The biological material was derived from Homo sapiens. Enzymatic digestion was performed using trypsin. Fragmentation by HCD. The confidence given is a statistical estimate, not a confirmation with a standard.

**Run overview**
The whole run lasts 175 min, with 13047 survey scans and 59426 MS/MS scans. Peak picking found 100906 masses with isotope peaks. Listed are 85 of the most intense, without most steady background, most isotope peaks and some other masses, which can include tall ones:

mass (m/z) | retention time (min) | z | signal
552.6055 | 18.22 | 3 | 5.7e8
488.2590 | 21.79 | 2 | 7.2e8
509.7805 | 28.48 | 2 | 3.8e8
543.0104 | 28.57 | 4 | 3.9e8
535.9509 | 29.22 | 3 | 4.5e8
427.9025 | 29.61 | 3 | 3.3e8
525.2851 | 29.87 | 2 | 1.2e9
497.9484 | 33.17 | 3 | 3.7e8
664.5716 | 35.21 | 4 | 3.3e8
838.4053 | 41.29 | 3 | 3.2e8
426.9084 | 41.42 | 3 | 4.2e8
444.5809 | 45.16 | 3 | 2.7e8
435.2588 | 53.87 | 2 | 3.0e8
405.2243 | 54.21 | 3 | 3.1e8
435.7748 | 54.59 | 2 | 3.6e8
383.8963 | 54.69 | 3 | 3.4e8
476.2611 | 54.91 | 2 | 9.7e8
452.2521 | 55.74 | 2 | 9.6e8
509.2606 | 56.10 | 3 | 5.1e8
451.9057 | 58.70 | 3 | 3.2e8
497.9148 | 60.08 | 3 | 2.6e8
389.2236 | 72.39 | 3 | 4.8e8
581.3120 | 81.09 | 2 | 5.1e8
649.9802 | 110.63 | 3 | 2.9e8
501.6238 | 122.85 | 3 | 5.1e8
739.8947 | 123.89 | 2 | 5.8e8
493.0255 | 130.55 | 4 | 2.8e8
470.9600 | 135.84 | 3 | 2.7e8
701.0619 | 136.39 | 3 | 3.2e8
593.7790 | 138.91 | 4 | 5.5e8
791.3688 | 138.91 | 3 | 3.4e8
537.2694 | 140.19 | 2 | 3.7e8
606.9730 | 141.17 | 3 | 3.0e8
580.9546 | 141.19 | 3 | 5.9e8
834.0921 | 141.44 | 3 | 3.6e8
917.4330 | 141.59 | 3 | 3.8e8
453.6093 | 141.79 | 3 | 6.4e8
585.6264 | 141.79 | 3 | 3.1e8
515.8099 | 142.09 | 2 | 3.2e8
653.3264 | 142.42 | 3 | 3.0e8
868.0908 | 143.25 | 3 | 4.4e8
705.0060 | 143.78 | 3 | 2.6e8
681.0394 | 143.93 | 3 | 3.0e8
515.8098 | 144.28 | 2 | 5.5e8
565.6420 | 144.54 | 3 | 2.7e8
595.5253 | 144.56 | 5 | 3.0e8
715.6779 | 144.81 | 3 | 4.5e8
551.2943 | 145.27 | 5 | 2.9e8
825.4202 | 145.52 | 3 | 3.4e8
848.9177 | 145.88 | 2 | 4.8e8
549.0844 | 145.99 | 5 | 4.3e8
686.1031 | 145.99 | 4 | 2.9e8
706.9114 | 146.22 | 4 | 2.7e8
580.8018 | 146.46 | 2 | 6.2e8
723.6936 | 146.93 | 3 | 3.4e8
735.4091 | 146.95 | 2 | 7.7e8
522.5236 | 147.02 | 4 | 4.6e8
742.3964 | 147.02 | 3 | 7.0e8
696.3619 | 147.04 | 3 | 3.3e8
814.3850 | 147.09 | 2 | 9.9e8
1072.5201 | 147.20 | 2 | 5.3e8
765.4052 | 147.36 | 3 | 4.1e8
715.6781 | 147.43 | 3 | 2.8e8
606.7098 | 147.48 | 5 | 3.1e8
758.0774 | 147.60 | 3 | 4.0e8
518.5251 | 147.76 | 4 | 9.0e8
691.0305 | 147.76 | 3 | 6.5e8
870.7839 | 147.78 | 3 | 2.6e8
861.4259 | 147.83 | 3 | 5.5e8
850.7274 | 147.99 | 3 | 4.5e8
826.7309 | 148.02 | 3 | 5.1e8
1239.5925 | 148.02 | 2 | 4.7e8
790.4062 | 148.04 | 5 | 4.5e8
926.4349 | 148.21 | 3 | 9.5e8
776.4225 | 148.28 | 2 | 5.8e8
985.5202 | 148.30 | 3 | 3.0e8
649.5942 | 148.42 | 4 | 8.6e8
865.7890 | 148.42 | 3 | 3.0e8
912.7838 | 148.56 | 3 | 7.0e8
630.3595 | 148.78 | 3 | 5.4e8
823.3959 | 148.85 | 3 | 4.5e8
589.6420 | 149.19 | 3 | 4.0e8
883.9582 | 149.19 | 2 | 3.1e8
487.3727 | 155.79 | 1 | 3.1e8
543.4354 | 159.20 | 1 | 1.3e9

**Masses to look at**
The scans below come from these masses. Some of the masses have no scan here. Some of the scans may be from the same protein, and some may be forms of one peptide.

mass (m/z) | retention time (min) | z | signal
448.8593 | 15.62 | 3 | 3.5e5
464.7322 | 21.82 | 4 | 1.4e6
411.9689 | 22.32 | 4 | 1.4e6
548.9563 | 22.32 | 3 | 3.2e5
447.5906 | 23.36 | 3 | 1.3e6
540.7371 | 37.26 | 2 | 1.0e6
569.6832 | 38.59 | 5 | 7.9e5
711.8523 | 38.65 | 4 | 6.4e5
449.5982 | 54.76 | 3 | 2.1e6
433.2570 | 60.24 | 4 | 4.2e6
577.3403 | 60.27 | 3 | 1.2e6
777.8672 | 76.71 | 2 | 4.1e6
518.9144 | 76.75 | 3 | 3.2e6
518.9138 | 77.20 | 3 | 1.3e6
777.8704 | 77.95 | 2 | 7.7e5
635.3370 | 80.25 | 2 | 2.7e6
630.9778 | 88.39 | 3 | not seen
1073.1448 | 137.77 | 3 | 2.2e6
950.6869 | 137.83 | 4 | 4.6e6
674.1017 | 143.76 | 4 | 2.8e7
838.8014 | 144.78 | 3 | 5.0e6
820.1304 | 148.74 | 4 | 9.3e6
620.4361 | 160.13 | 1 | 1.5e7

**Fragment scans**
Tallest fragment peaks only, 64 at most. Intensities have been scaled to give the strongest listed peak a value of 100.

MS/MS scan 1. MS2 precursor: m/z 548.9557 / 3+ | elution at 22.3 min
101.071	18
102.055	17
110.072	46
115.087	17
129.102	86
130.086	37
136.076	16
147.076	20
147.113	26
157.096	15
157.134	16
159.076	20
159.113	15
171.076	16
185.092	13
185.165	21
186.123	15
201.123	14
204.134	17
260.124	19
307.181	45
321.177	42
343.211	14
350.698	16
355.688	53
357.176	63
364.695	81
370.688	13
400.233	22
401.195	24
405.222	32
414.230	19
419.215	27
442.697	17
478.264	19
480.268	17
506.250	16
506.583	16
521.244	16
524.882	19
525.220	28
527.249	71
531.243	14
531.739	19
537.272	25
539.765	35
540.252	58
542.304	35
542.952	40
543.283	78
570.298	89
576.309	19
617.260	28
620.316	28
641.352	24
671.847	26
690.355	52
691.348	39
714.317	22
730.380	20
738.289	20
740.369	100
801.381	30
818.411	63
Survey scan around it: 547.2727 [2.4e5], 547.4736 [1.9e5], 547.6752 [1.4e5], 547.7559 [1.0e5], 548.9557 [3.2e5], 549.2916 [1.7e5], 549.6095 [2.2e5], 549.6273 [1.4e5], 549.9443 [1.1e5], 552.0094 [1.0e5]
Candidates, best first:
- LRFSHSVQNSERGK	very high, 99%
From: Late secretory pathway protein AVL9 homolog (AVL9, Q8NBF6)
Assigned peaks: 101.071: imm Q, 102.055: imm E, 110.072: imm H, 129.102: y1-H2O, 130.086: y1-NH3, 147.113: y1, 186.123: y2-H2O, 204.134: y2, 321.177: b5++, 343.211: y3-NH3, 355.688: b6-H2O++, 364.695: b6++, 400.233: b3-NH3, 401.195: y7-NH3++, 405.222: b7-H2O++, 414.230: b7++, 478.264: b8++, 542.952: precursor-H2O+++, 543.283: precursor-NH3+++, 576.309: y5, 641.352: b5, 690.355: y6, 801.381: y7-NH3, 818.411: y7

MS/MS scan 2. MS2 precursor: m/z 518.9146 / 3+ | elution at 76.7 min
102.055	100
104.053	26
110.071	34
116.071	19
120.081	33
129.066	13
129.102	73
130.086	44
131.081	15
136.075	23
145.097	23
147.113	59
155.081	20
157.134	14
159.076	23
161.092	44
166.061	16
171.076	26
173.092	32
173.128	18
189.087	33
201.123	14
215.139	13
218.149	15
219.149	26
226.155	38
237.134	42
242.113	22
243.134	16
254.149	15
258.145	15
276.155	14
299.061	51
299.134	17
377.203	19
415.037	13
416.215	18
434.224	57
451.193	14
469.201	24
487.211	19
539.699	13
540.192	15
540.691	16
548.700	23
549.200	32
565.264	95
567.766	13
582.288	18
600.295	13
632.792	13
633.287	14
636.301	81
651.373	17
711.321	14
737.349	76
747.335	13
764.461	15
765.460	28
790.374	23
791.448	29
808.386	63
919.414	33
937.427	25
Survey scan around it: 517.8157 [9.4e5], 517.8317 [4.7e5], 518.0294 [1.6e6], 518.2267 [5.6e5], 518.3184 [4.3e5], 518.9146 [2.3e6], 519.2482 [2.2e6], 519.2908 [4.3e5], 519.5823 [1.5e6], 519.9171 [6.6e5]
Candidates, best first:
- TSASASLEATAMGTEK	very high, 99%
From: Vexin (VXN, Q8TAG6)
Assigned peaks: 102.055: imm E, 104.053: imm M, 129.102: y1-H2O, 130.086: y1-NH3, 131.081: internal-SA-CO, 145.097: internal-AT-CO, 147.113: y1, 155.081: internal-AT-H2O, 159.076: internal-SA, 161.092: a2, 171.076: b2-H2O, 173.092: internal-AT, 173.128: internal-SL-CO, 189.087: b2, 201.123: internal-SL, 215.139: internal-LE-CO, 242.113: b3-H2O, 243.134: internal-LE, 258.145: y2-H2O, 276.155: y2, 377.203: y3, 416.215: y4-H2O, 434.224: y4, 487.211: b6-H2O, 565.264: y5, 600.295: b7-H2O, 636.301: y6, 737.349: y7, 790.374: y8-H2O, 808.386: y8, 919.414: y9-H2O, 937.427: y9

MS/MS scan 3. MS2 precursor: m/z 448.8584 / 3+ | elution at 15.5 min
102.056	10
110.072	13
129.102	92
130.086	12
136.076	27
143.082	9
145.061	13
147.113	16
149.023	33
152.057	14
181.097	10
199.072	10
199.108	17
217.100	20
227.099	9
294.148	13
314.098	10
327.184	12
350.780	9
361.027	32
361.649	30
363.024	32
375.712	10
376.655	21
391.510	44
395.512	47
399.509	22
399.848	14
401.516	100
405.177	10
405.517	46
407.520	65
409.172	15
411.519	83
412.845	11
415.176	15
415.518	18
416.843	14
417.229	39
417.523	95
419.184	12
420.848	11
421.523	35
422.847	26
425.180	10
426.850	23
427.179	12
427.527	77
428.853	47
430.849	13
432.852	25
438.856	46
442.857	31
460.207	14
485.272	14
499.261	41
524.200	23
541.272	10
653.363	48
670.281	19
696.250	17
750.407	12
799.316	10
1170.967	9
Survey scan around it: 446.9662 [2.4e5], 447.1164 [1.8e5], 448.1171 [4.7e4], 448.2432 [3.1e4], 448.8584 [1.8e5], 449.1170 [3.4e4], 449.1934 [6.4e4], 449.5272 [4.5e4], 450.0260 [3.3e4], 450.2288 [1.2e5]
Candidates, best first:
- KIYEDGDDDM(+15.99)K	high, 90%
From: Calcyclin-binding protein (CACYBP, Q9HB71)
Assigned peaks: 102.056: imm E, 129.102: y1-H2O, 130.086: y1-NH3, 136.076: imm Y, 147.113: y1, 294.148: y2, 409.172: y3, 427.527: precursor-CH4SO+++, 442.857: precursor-H2O+++, 460.207: y4-CH4SO, 524.200: y4, 696.250: y6

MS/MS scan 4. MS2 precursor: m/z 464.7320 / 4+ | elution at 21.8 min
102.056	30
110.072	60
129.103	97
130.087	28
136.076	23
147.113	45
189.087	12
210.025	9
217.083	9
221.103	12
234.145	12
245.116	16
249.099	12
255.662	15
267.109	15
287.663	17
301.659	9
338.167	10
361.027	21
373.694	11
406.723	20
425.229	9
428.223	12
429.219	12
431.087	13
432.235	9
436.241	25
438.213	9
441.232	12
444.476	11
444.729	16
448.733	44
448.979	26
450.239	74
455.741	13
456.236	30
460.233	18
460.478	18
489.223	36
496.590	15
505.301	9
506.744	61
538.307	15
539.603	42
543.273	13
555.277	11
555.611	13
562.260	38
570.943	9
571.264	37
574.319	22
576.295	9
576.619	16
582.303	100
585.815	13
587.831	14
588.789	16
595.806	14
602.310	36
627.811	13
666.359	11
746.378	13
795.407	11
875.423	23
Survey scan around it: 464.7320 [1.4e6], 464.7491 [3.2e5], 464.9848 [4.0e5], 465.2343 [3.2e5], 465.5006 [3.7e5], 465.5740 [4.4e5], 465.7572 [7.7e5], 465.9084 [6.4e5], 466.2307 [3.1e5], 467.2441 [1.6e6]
Candidates, best first:
- QRGM(+15.99)IIEHEGDRPSSK	very high, 99%
From: Sodium/calcium exchanger 1 (SLC8A1, P32418)
Assigned peaks: 102.056: imm E, 110.072: imm H, 129.103: y1-H2O, 130.087: y1-NH3, 147.113: y1, 234.145: y2, 245.116: b4++, 301.659: b5++, 338.167: y9+++, 373.694: y7++, 425.229: b4-CH4SO, 428.223: internal-RPSS, 438.213: y8++, 448.733: precursor-CH4SO++++, 460.233: precursor-H2O++++, 460.478: precursor-NH3++++, 489.223: b4, 506.744: y9++, 538.307: b5-CH4SO, 562.260: y10-H2O++, 571.264: y10++, 576.619: y15+++, 602.310: b5, 627.811: y11++, 746.378: y7, 875.423: y8

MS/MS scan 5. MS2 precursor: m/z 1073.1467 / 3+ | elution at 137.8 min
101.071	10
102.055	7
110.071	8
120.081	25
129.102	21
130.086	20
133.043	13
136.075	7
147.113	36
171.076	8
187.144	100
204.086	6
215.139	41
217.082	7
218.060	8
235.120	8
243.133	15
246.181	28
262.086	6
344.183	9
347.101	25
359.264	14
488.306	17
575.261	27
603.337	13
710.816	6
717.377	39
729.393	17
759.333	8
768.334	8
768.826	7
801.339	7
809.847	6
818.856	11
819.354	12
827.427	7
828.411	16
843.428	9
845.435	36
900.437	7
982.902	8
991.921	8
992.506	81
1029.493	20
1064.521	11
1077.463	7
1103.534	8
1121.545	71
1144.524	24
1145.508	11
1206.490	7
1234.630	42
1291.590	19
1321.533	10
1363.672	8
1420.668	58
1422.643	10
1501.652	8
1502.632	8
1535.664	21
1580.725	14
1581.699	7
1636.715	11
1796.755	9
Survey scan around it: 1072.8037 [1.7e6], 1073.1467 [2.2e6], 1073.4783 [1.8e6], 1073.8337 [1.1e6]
Candidates, best first:
- TIEGTARGGGEDFEDTC(+57.02)GELEFQNDEIVK isolated at M+1	very high, 99%
From: Sodium/calcium exchanger 1 (SLC8A1, P32418)
Assigned peaks: 101.071: imm Q, 102.055: imm E, 120.081: imm F, 129.102: y1-H2O, 130.086: y1-NH3, 133.043: imm C(cam), 147.113: y1, 187.144: a2, 215.139: b2, 217.082: internal-DT, 218.060: internal-C(+57.02)G, 243.133: internal-IE, 246.181: y2, 262.086: internal-TC(+57.02), 344.183: b3, 347.101: internal-C(+57.02)GE, 359.264: y3, 488.306: y4, 603.337: y5, 710.816: b14++, 717.377: y6, 729.393: b7, 759.333: b15-H2O++, 768.334: b15++, 809.847: b16-H2O++, 818.856: b16++, 819.354: b16++ isotope, 827.427: y7-H2O, 828.411: y7-NH3, 843.428: b9, 845.435: y7, 982.902: b19-H2O++, 992.506: y8, 1029.493: b11, 1103.534: y9-H2O, 1121.545: y9, 1144.524: b12, 1234.630: y10, 1291.590: b13, 1363.672: y11, 1501.652: y27++, 1535.664: b15, 1580.725: y13, 1636.715: b16, 1796.755: b17

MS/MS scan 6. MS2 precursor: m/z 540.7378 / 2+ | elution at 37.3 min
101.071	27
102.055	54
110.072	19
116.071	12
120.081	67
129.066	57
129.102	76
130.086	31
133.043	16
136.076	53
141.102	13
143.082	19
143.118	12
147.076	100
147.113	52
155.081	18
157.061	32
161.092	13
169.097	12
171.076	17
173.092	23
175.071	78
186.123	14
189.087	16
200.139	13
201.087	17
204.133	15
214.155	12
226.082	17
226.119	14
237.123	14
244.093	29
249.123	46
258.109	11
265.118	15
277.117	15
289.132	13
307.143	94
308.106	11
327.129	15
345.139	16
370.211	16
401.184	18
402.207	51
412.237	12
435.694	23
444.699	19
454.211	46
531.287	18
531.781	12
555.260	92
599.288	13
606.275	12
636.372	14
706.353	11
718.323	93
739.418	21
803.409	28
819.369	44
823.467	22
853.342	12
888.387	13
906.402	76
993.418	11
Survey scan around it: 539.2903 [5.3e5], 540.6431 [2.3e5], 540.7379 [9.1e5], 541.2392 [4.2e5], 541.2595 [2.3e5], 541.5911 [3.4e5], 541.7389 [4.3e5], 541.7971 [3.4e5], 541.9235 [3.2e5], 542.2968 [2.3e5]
Candidates, best first:
- SSSTYTFC(+57.02)K	very high, 99%
From: IQ motif and SEC7 domain-containing protein 3 (IQSEC3, Q9UPP2)
Assigned peaks: 120.081: imm F, 129.102: y1-H2O, 130.086: y1-NH3, 133.043: imm C(cam), 136.076: imm Y, 147.076: a2, 147.113: y1, 157.061: b2-H2O, 161.092: internal-ST-CO, 171.076: internal-ST-H2O, 175.071: b2, 189.087: internal-ST, 237.123: internal-TY-CO, 244.093: b3-H2O, 249.123: internal-TF, 265.118: internal-TY, 289.132: y2-H2O, 307.143: y2, 308.106: internal-FC(+57.02), 345.139: b4-H2O, 401.184: y6-H2O++, 444.699: y7-H2O++, 454.211: y3, 555.260: y4, 718.323: y5, 819.369: y6, 888.387: y7-H2O, 906.402: y7

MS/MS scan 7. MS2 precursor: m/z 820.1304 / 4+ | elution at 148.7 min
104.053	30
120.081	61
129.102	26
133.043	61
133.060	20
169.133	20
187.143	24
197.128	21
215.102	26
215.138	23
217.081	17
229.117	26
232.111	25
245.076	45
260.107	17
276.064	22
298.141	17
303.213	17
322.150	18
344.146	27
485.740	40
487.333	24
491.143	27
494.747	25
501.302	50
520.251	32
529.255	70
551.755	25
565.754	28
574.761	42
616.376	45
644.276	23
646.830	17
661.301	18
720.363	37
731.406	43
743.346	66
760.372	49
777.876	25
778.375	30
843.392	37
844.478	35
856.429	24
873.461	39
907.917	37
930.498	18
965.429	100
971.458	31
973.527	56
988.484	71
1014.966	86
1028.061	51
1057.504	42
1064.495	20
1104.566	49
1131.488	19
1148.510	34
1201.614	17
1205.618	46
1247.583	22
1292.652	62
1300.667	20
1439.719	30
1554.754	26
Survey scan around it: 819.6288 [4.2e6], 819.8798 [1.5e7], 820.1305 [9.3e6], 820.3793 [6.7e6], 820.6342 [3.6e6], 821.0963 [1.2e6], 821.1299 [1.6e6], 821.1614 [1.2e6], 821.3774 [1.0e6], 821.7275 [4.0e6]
Candidates, best first:
- QFNRDVLDC(+57.02)VVDEM(+15.99)DFSSMELDEALRK	high, 85%
- QFNRDVLDC(+57.02)VVDEMDFSSM(+15.99)ELDEALRK	very low, 5%
The doubt is over which residue is modified.
From: IQ motif and SEC7 domain-containing protein 3 (IQSEC3, Q9UPP2)
Assigned peaks (top candidate): 104.053: imm M, 120.081: imm F, 129.102: y1-H2O, 133.043: imm C(cam), 215.102: internal-DV, 217.081: internal-DE-CO, 229.117: internal-LD, 232.111: internal-C(+57.02)V-CO, 245.076: internal-DE, 260.107: internal-C(+57.02)V, 276.064: internal-DC(+57.02), 303.213: y2, 322.150: b5-H2O++, 344.146: internal-VDE, 485.740: b8-H2O++, 487.333: y4, 494.747: b8++, 529.255: b4-NH3, 565.754: b9-H2O++, 574.761: b9++, 616.376: y5, 644.276: b5-NH3, 661.301: b5, 731.406: y6, 743.346: b6-NH3, 760.372: b6, 844.478: y7, 856.429: b7-NH3, 873.461: b7, 971.458: b8-NH3, 973.527: y8, 988.484: b8, 1104.566: y9, 1131.488: b9-NH3, 1148.510: b9, 1247.583: b10

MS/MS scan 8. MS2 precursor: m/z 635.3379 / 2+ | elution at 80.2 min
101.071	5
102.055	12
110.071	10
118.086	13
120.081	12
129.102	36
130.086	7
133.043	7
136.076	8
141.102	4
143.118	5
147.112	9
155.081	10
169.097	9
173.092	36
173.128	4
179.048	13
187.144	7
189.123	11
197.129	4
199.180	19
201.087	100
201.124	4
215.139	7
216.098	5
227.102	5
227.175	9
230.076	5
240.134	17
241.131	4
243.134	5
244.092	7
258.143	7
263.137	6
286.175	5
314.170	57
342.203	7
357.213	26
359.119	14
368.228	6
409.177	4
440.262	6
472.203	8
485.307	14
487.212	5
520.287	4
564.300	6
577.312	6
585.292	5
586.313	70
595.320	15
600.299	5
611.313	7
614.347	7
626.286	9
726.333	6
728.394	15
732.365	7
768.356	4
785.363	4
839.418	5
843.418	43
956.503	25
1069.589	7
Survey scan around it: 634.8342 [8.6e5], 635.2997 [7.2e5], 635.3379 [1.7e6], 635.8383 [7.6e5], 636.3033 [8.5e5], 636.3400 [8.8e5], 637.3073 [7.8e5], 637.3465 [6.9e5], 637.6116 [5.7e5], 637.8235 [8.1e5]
Candidates, best first:
- AELLDNEKPAAV	very high, 99%
From: Calcyclin-binding protein (CACYBP, Q9HB71)
Assigned peaks: 102.055: imm E, 118.086: y1, 141.102: internal-PA-CO, 169.097: internal-PA, 173.092: a2, 189.123: y2, 199.180: internal-LL-CO, 201.087: b2, 215.139: internal-EL-CO, 216.098: internal-NE-CO, 227.175: internal-LL, 230.076: internal-DN, 240.134: internal-PAA, 243.134: internal-EL, 244.092: internal-NE, 258.143: internal-EK, 286.175: a3, 314.170: b3, 342.203: internal-LLD, 357.213: y4, 359.119: internal-DNE, 368.228: internal-KPAA, 472.203: internal-LDNE, 485.307: y5, 487.212: internal-DNEK, 614.347: y6, 728.394: y7, 785.363: b7, 843.418: y8, 956.503: y9, 1069.589: y10

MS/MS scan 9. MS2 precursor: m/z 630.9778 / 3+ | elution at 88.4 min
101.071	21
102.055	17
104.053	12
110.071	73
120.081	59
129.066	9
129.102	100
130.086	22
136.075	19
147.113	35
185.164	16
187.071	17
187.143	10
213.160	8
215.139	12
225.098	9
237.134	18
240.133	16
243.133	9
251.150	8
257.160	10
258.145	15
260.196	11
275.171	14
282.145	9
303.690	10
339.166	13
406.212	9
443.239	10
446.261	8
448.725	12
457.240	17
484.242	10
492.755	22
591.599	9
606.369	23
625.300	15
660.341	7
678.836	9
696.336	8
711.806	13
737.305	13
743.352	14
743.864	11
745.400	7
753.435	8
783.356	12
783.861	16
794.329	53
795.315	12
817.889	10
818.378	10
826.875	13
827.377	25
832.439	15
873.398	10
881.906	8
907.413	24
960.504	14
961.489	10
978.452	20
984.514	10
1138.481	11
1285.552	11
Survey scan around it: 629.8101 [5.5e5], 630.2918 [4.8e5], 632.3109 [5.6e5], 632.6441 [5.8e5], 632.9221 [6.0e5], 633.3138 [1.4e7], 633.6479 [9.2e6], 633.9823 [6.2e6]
Candidates, best first:
- KQVLHFC(+57.02)ALGSDEMQK	very high, 99%
From: IQ motif and SEC7 domain-containing protein 3 (IQSEC3, Q9UPP2)
Assigned peaks: 101.071: imm Q, 102.055: imm E, 104.053: imm M, 110.071: imm H, 120.081: b2-H2O++, 129.102: y1-H2O, 130.086: y1-NH3, 147.113: y1, 185.164: internal-VL-CO, 213.160: internal-VL, 240.133: b2-NH3, 251.150: internal-LH, 257.160: b2, 258.145: y2-NH3, 275.171: y2, 303.690: b5++, 406.212: y3, 448.725: b7-NH3++, 457.240: b7++, 484.242: b8-NH3++, 492.755: b8++, 606.369: b5, 625.300: precursor-NH3+++, 678.836: b12++, 711.806: y12++, 737.305: y6, 743.352: b13++, 753.435: b6, 794.329: y7, 817.889: y14++, 873.398: y15-NH3++, 881.906: y15++, 907.413: y8, 978.452: y9, 984.514: b8, 1138.481: y10, 1285.552: y11

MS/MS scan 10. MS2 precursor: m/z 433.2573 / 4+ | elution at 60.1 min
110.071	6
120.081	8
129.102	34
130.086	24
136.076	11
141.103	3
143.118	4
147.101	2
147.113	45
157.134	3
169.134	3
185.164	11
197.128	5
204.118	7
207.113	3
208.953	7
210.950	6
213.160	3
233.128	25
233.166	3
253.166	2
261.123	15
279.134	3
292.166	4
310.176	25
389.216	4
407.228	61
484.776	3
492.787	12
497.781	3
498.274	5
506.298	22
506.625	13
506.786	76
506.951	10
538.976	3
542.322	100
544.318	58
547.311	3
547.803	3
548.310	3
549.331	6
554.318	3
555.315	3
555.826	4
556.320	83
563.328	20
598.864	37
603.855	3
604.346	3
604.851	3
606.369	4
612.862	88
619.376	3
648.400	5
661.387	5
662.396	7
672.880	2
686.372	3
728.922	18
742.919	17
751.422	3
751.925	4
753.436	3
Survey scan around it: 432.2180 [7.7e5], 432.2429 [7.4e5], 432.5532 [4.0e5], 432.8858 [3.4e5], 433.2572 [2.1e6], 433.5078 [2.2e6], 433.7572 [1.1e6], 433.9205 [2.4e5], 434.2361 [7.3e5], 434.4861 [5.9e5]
Candidates, best first:
- VLRTSGARGNVIVPYK	very high, 99%
From: Sodium/calcium exchanger 1 (SLC8A1, P32418)
Assigned peaks: 129.102: y1-H2O, 130.086: y1-NH3, 136.076: imm Y, 147.113: y1, 169.134: internal-VP-CO, 185.164: a2, 197.128: internal-VP, 204.118: y3++, 213.160: b2, 233.128: internal-PY-CO, 261.123: internal-PY, 292.166: y2-H2O, 310.176: y2, 389.216: y3-H2O, 407.228: y3, 497.781: b10-H2O++, 498.274: b10-NH3++, 506.298: y4, 506.625: y14+++, 506.786: b10++, 544.318: y15+++, 547.311: b11-H2O++, 547.803: b11-NH3++, 548.310: b11-NH3++ isotope, 556.320: b11++, 603.855: b12-H2O++, 604.346: b12-NH3++, 604.851: b12-NH3++ isotope, 612.862: b12++, 619.376: y5, 662.396: b13++

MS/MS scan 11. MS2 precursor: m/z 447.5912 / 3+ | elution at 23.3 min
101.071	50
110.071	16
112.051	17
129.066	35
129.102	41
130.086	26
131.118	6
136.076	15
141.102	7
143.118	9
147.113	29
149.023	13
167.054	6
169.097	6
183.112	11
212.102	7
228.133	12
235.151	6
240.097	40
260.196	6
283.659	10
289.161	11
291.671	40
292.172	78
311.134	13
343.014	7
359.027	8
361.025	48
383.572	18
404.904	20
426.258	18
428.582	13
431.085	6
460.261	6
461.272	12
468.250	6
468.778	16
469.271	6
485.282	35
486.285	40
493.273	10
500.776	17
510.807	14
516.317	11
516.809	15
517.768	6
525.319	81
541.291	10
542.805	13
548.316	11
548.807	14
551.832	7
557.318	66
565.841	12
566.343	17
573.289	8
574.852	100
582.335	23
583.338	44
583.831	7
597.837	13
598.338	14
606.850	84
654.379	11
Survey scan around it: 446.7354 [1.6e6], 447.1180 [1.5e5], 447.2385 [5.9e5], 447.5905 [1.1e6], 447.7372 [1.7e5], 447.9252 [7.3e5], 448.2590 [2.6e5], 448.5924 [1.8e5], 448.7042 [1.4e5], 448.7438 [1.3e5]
Candidates, best first:
- GAVLM(+15.99)RGSRHLK	high, 90%
From: Vexin (VXN, Q8TAG6)
Assigned peaks: 101.071: a2, 110.071: imm H, 129.066: b2, 129.102: y1-H2O, 130.086: y1-NH3, 147.113: y1, 228.133: b3, 260.196: y2, 404.904: y10+++, 426.258: precursor-CH4SO+++, 428.582: y11+++, 468.778: y8-CH4SO++, 500.776: y8++, 525.319: y9-CH4SO++, 541.291: b10++, 548.316: y9-H2O++, 548.807: y9-NH3++, 557.318: y9++, 574.852: y10-CH4SO++, 598.338: y10-NH3++, 606.850: y10++

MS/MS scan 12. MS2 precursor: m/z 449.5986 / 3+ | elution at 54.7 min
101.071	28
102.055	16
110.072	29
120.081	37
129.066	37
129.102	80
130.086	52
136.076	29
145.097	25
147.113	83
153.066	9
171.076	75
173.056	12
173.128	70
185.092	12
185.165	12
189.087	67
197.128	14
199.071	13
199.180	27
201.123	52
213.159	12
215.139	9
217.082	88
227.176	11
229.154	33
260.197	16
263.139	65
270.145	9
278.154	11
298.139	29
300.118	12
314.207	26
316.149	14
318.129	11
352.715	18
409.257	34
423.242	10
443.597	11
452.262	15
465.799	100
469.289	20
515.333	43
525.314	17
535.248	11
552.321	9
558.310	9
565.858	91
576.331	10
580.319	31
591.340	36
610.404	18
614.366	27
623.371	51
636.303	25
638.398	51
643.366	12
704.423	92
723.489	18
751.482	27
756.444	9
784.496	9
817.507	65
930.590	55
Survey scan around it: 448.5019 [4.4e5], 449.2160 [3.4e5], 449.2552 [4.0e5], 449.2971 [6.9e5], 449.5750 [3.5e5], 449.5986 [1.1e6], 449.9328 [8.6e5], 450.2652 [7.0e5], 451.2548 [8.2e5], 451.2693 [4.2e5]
Candidates, best first:
- TDTVLILC(+57.02)RKK	very high, 99%
From: Calcyclin-binding protein (CACYBP, Q9HB71)
Assigned peaks: 129.102: y1-H2O, 130.086: y1-NH3, 147.113: y1, 173.128: internal-TV-CO, 185.165: internal-VL-CO, 189.087: a2, 199.071: b2-H2O, 199.180: internal-LI-CO, 201.123: internal-TV, 213.159: internal-VL, 217.082: b2, 227.176: internal-LI, 298.139: internal-DTV-H2O, 300.118: b3-H2O, 314.207: internal-TVL, 316.149: internal-DTV, 318.129: b3, 352.715: y5++, 409.257: y6++, 443.597: precursor-H2O+++, 465.799: y7++, 515.333: y8++, 565.858: y9++, 591.340: y4, 614.366: y10-H2O++, 623.371: y10++, 643.366: b6, 704.423: y5, 756.444: b7, 817.507: y6, 930.590: y7

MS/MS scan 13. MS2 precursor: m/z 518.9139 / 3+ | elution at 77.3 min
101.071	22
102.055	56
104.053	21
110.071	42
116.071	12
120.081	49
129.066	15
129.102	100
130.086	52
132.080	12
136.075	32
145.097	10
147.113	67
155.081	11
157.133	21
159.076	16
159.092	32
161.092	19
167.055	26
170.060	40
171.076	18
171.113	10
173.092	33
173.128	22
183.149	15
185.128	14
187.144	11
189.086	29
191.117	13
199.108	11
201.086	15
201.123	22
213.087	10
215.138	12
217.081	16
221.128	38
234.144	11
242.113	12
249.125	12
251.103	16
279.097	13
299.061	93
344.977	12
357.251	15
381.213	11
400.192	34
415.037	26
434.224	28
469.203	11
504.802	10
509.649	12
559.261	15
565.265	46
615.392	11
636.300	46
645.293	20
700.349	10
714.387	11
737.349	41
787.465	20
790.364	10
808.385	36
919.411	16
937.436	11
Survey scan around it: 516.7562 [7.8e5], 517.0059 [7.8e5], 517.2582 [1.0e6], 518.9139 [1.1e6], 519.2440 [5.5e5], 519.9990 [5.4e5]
The same precursor as scan 2. Shared peaks include that scan's b2, y1, y4, y5, y6, y7, y8 and y9.
Candidates, best first:
- TSASASLEATAMGTEK	very high, 99%
From: Vexin (VXN, Q8TAG6)
Assigned peaks: 102.055: imm E, 104.053: imm M, 129.102: y1-H2O, 130.086: y1-NH3, 147.113: y1, 161.092: a2, 171.076: b2-H2O, 189.086: b2, 242.113: b3-H2O, 434.224: y4, 565.265: y5, 636.300: y6, 737.349: y7, 808.385: y8, 919.411: y9-H2O, 937.436: y9

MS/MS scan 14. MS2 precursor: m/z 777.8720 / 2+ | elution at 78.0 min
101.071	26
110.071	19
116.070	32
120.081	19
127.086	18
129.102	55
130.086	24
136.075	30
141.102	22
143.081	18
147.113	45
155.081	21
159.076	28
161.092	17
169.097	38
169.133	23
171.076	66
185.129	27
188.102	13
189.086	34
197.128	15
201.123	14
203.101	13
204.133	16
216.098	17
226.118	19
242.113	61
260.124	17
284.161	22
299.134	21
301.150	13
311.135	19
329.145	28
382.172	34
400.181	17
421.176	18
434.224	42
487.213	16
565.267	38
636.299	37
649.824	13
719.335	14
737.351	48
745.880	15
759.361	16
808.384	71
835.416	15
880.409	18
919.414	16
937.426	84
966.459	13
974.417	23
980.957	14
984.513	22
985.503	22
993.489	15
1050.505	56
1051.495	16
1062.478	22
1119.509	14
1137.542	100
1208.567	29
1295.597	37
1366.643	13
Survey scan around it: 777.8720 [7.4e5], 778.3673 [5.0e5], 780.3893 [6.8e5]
Same neutral mass as scan 2, in a different charge state. Recurring here: that scan's b2, y1, y4, y5, y6, y7, y8 and y9.
Candidates, best first:
- TSASASLEATAMGTEK	very high, 99%
From: Vexin (VXN, Q8TAG6)
Assigned peaks: 129.102: y1-H2O, 130.086: y1-NH3, 147.113: y1, 159.076: internal-SA, 161.092: a2, 171.076: b2-H2O, 189.086: b2, 201.123: internal-SL, 242.113: b3-H2O, 260.124: b3, 329.145: b4-H2O, 400.181: b5-H2O, 434.224: y4, 487.213: b6-H2O, 565.267: y5, 636.299: y6, 719.335: y7-H2O, 737.351: y7, 808.384: y8, 919.414: y9-H2O, 937.426: y9, 1050.505: y10, 1137.542: y11, 1208.567: y12, 1295.597: y13, 1366.643: y14

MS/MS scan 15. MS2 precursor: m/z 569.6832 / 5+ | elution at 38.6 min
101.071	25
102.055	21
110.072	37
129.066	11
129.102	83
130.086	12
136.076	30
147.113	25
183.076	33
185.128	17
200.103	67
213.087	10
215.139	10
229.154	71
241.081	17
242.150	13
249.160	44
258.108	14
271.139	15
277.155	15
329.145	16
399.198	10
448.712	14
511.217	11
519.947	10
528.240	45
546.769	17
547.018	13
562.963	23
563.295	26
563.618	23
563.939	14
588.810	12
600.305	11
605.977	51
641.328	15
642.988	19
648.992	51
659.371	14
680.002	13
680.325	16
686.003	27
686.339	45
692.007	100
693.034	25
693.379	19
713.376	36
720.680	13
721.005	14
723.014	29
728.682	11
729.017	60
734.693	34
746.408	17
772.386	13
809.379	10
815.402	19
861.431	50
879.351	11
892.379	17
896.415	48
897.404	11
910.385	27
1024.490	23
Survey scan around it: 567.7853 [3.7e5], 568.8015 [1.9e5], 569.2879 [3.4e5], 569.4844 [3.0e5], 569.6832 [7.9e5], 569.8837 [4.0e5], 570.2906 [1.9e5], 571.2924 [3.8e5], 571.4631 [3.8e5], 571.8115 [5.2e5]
Candidates, best first:
- AQAQELQEEEERPGAGAASPRAGPQHK isolated at M+2	high, 90%
From: IQ motif and SEC7 domain-containing protein 3 (IQSEC3, Q9UPP2)
Assigned peaks: 101.071: imm Q, 102.055: imm E, 110.072: imm H, 129.102: y1-H2O, 130.086: y1-NH3, 147.113: y1, 183.076: b2-NH3, 200.103: b2, 271.139: b3, 329.145: internal-AQE, 399.198: b4, 511.217: b5-NH3, 519.947: y16+++, 528.240: b5, 562.963: y17+++, 563.295: y17+++ isotope, 588.810: y12++, 605.977: y18+++, 641.328: b6, 648.992: y19+++, 692.007: y20+++, 734.693: y21+++, 772.386: y22+++, 815.402: y23+++

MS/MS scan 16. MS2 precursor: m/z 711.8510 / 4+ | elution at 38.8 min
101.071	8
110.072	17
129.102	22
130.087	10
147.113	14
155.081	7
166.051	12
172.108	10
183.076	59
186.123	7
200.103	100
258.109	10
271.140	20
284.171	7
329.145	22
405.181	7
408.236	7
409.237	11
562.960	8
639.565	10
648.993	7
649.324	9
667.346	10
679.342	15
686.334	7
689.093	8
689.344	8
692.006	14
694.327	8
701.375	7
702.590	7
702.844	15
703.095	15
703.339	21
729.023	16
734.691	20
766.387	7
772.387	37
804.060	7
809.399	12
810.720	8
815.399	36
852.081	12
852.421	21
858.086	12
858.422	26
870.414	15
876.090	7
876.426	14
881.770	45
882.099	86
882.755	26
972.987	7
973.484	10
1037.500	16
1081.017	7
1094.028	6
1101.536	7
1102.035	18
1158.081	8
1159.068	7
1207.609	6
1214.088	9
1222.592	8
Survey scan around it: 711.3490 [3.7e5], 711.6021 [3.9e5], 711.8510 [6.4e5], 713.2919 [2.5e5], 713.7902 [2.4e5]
Candidates, best first:
- AQAQELQEEEERPGAGAASPRAGPQHK isolated at M+2	high, 90%
From: IQ motif and SEC7 domain-containing protein 3 (IQSEC3, Q9UPP2)
Assigned peaks: 101.071: imm Q, 110.072: imm H, 129.102: y1-H2O, 130.087: y1-NH3, 147.113: y1, 155.081: internal-PG, 172.108: a2, 183.076: b2-NH3, 200.103: b2, 258.109: internal-QE, 271.140: b3, 284.171: y2, 329.145: internal-AQE, 562.960: y17+++, 648.993: y19+++, 649.324: y19+++ isotope, 692.006: y20+++, 701.375: y15++, 734.691: y21+++, 772.387: y22+++, 815.399: y23+++, 858.086: y24+++, 858.422: y24+++ isotope, 881.770: y25+++, 882.099: y25+++ isotope, 972.987: y19++, 973.484: y19++ isotope, 1037.500: y20++, 1101.536: y21++, 1102.035: y21++ isotope, 1158.081: y22++, 1214.088: y23-NH3++, 1222.592: y23++

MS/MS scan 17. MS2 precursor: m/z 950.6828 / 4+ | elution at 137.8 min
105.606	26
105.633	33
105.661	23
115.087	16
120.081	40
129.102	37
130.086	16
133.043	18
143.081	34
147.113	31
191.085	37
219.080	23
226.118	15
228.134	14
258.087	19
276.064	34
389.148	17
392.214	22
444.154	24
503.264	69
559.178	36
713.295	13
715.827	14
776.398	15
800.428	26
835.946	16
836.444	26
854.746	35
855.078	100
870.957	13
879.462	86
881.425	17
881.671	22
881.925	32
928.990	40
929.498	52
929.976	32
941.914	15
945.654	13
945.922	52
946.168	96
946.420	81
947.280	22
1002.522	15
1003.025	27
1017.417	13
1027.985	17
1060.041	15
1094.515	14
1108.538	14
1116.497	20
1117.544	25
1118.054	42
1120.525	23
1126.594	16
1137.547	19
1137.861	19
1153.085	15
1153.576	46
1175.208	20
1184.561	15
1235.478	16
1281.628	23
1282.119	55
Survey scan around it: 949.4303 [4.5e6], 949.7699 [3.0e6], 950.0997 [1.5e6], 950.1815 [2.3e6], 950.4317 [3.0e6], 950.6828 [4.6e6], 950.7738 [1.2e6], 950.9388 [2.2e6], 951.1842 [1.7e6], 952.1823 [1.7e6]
Candidates, best first:
- SMSEDGGLQESNPC(+57.02)ADDFVSASTADVSHTNLGTIRK isolated at M+3	high, 90%
From: Late secretory pathway protein AVL9 homolog (AVL9, Q8NBF6)
Assigned peaks: 120.081: imm F, 129.102: y1-H2O, 130.086: y1-NH3, 133.043: imm C(cam), 147.113: y1, 191.085: a2, 219.080: b2, 228.134: internal-GGL, 444.154: internal-PC(+57.02)AD, 559.178: internal-PC(+57.02)ADD, 800.428: y15++, 835.946: y16++, 836.444: y16++ isotope, 854.746: y24+++, 855.078: y24+++ isotope, 870.957: y17-NH3++, 879.462: y17++, 928.990: y18++, 929.498: y18++ isotope, 1002.522: y19++, 1003.025: y19++ isotope, 1060.041: y20++, 1108.538: y21-H2O++, 1117.544: y21++, 1118.054: y21++ isotope, 1153.085: y22++, 1235.478: b12, 1281.628: y24++, 1282.119: y24++ isotope

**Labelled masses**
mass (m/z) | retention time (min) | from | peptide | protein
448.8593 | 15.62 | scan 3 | KIYEDGDDDM(+15.99)K | CACYBP
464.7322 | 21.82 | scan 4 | QRGM(+15.99)IIEHEGDRPSSK | SLC8A1
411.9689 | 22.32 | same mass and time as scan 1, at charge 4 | LRFSHSVQNSERGK | AVL9
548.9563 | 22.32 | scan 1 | LRFSHSVQNSERGK | AVL9
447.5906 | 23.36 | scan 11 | GAVLM(+15.99)RGSRHLK | VXN
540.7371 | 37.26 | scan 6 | SSSTYTFC(+57.02)K | IQSEC3
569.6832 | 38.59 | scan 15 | AQAQELQEEEERPGAGAASPRAGPQHK isolated at M+2 | IQSEC3
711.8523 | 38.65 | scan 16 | AQAQELQEEEERPGAGAASPRAGPQHK isolated at M+2 | IQSEC3
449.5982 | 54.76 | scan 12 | TDTVLILC(+57.02)RKK | CACYBP
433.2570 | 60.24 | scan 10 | VLRTSGARGNVIVPYK | SLC8A1
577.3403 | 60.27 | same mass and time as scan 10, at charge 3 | VLRTSGARGNVIVPYK | SLC8A1
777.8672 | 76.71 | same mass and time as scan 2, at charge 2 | TSASASLEATAMGTEK | VXN
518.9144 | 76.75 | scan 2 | TSASASLEATAMGTEK | VXN
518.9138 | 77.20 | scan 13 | TSASASLEATAMGTEK | VXN
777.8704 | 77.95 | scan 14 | TSASASLEATAMGTEK | VXN
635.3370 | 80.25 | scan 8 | AELLDNEKPAAV | CACYBP
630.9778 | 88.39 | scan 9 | KQVLHFC(+57.02)ALGSDEMQK | IQSEC3
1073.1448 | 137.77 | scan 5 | TIEGTARGGGEDFEDTC(+57.02)GELEFQNDEIVK isolated at M+1 | SLC8A1
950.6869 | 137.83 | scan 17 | SMSEDGGLQESNPC(+57.02)ADDFVSASTADVSHTNLGTIRK isolated at M+3 | AVL9
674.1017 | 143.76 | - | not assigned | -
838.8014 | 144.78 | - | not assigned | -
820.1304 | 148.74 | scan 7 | QFNRDVLDC(+57.02)VVDEM(+15.99)DFSSMELDEALRK (site uncertain) | IQSEC3
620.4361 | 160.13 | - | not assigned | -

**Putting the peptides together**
- Scans 1 and 17: 2 peptides of Late secretory pathway protein AVL9 homolog (AVL9, Q8NBF6). These scans cover residues 244-279 and 577-590 of its 648 residues.
- Scans 2, 11, 13 and 14: 2 peptides of Vexin (VXN, Q8TAG6). These scans cover residues 125-152 of its 207 residues.
- Scans 3, 8 and 12: 3 peptides of Calcyclin-binding protein (CACYBP, Q9HB71). These scans cover residues 52-63, 147-157 and 197-207 of its 228 residues.
- Scans 4, 5 and 10: 3 peptides of Sodium/calcium exchanger 1 (SLC8A1, P32418). These scans cover residues 271-286 and 560-604 of its 973 residues.
- Scans 6, 7, 9, 15 and 16: 4 peptides of IQ motif and SEC7 domain-containing protein 3 (IQSEC3, Q9UPP2). These scans cover residues 241-267, 711-737, 913-921 and 954-969 of its 1182 residues.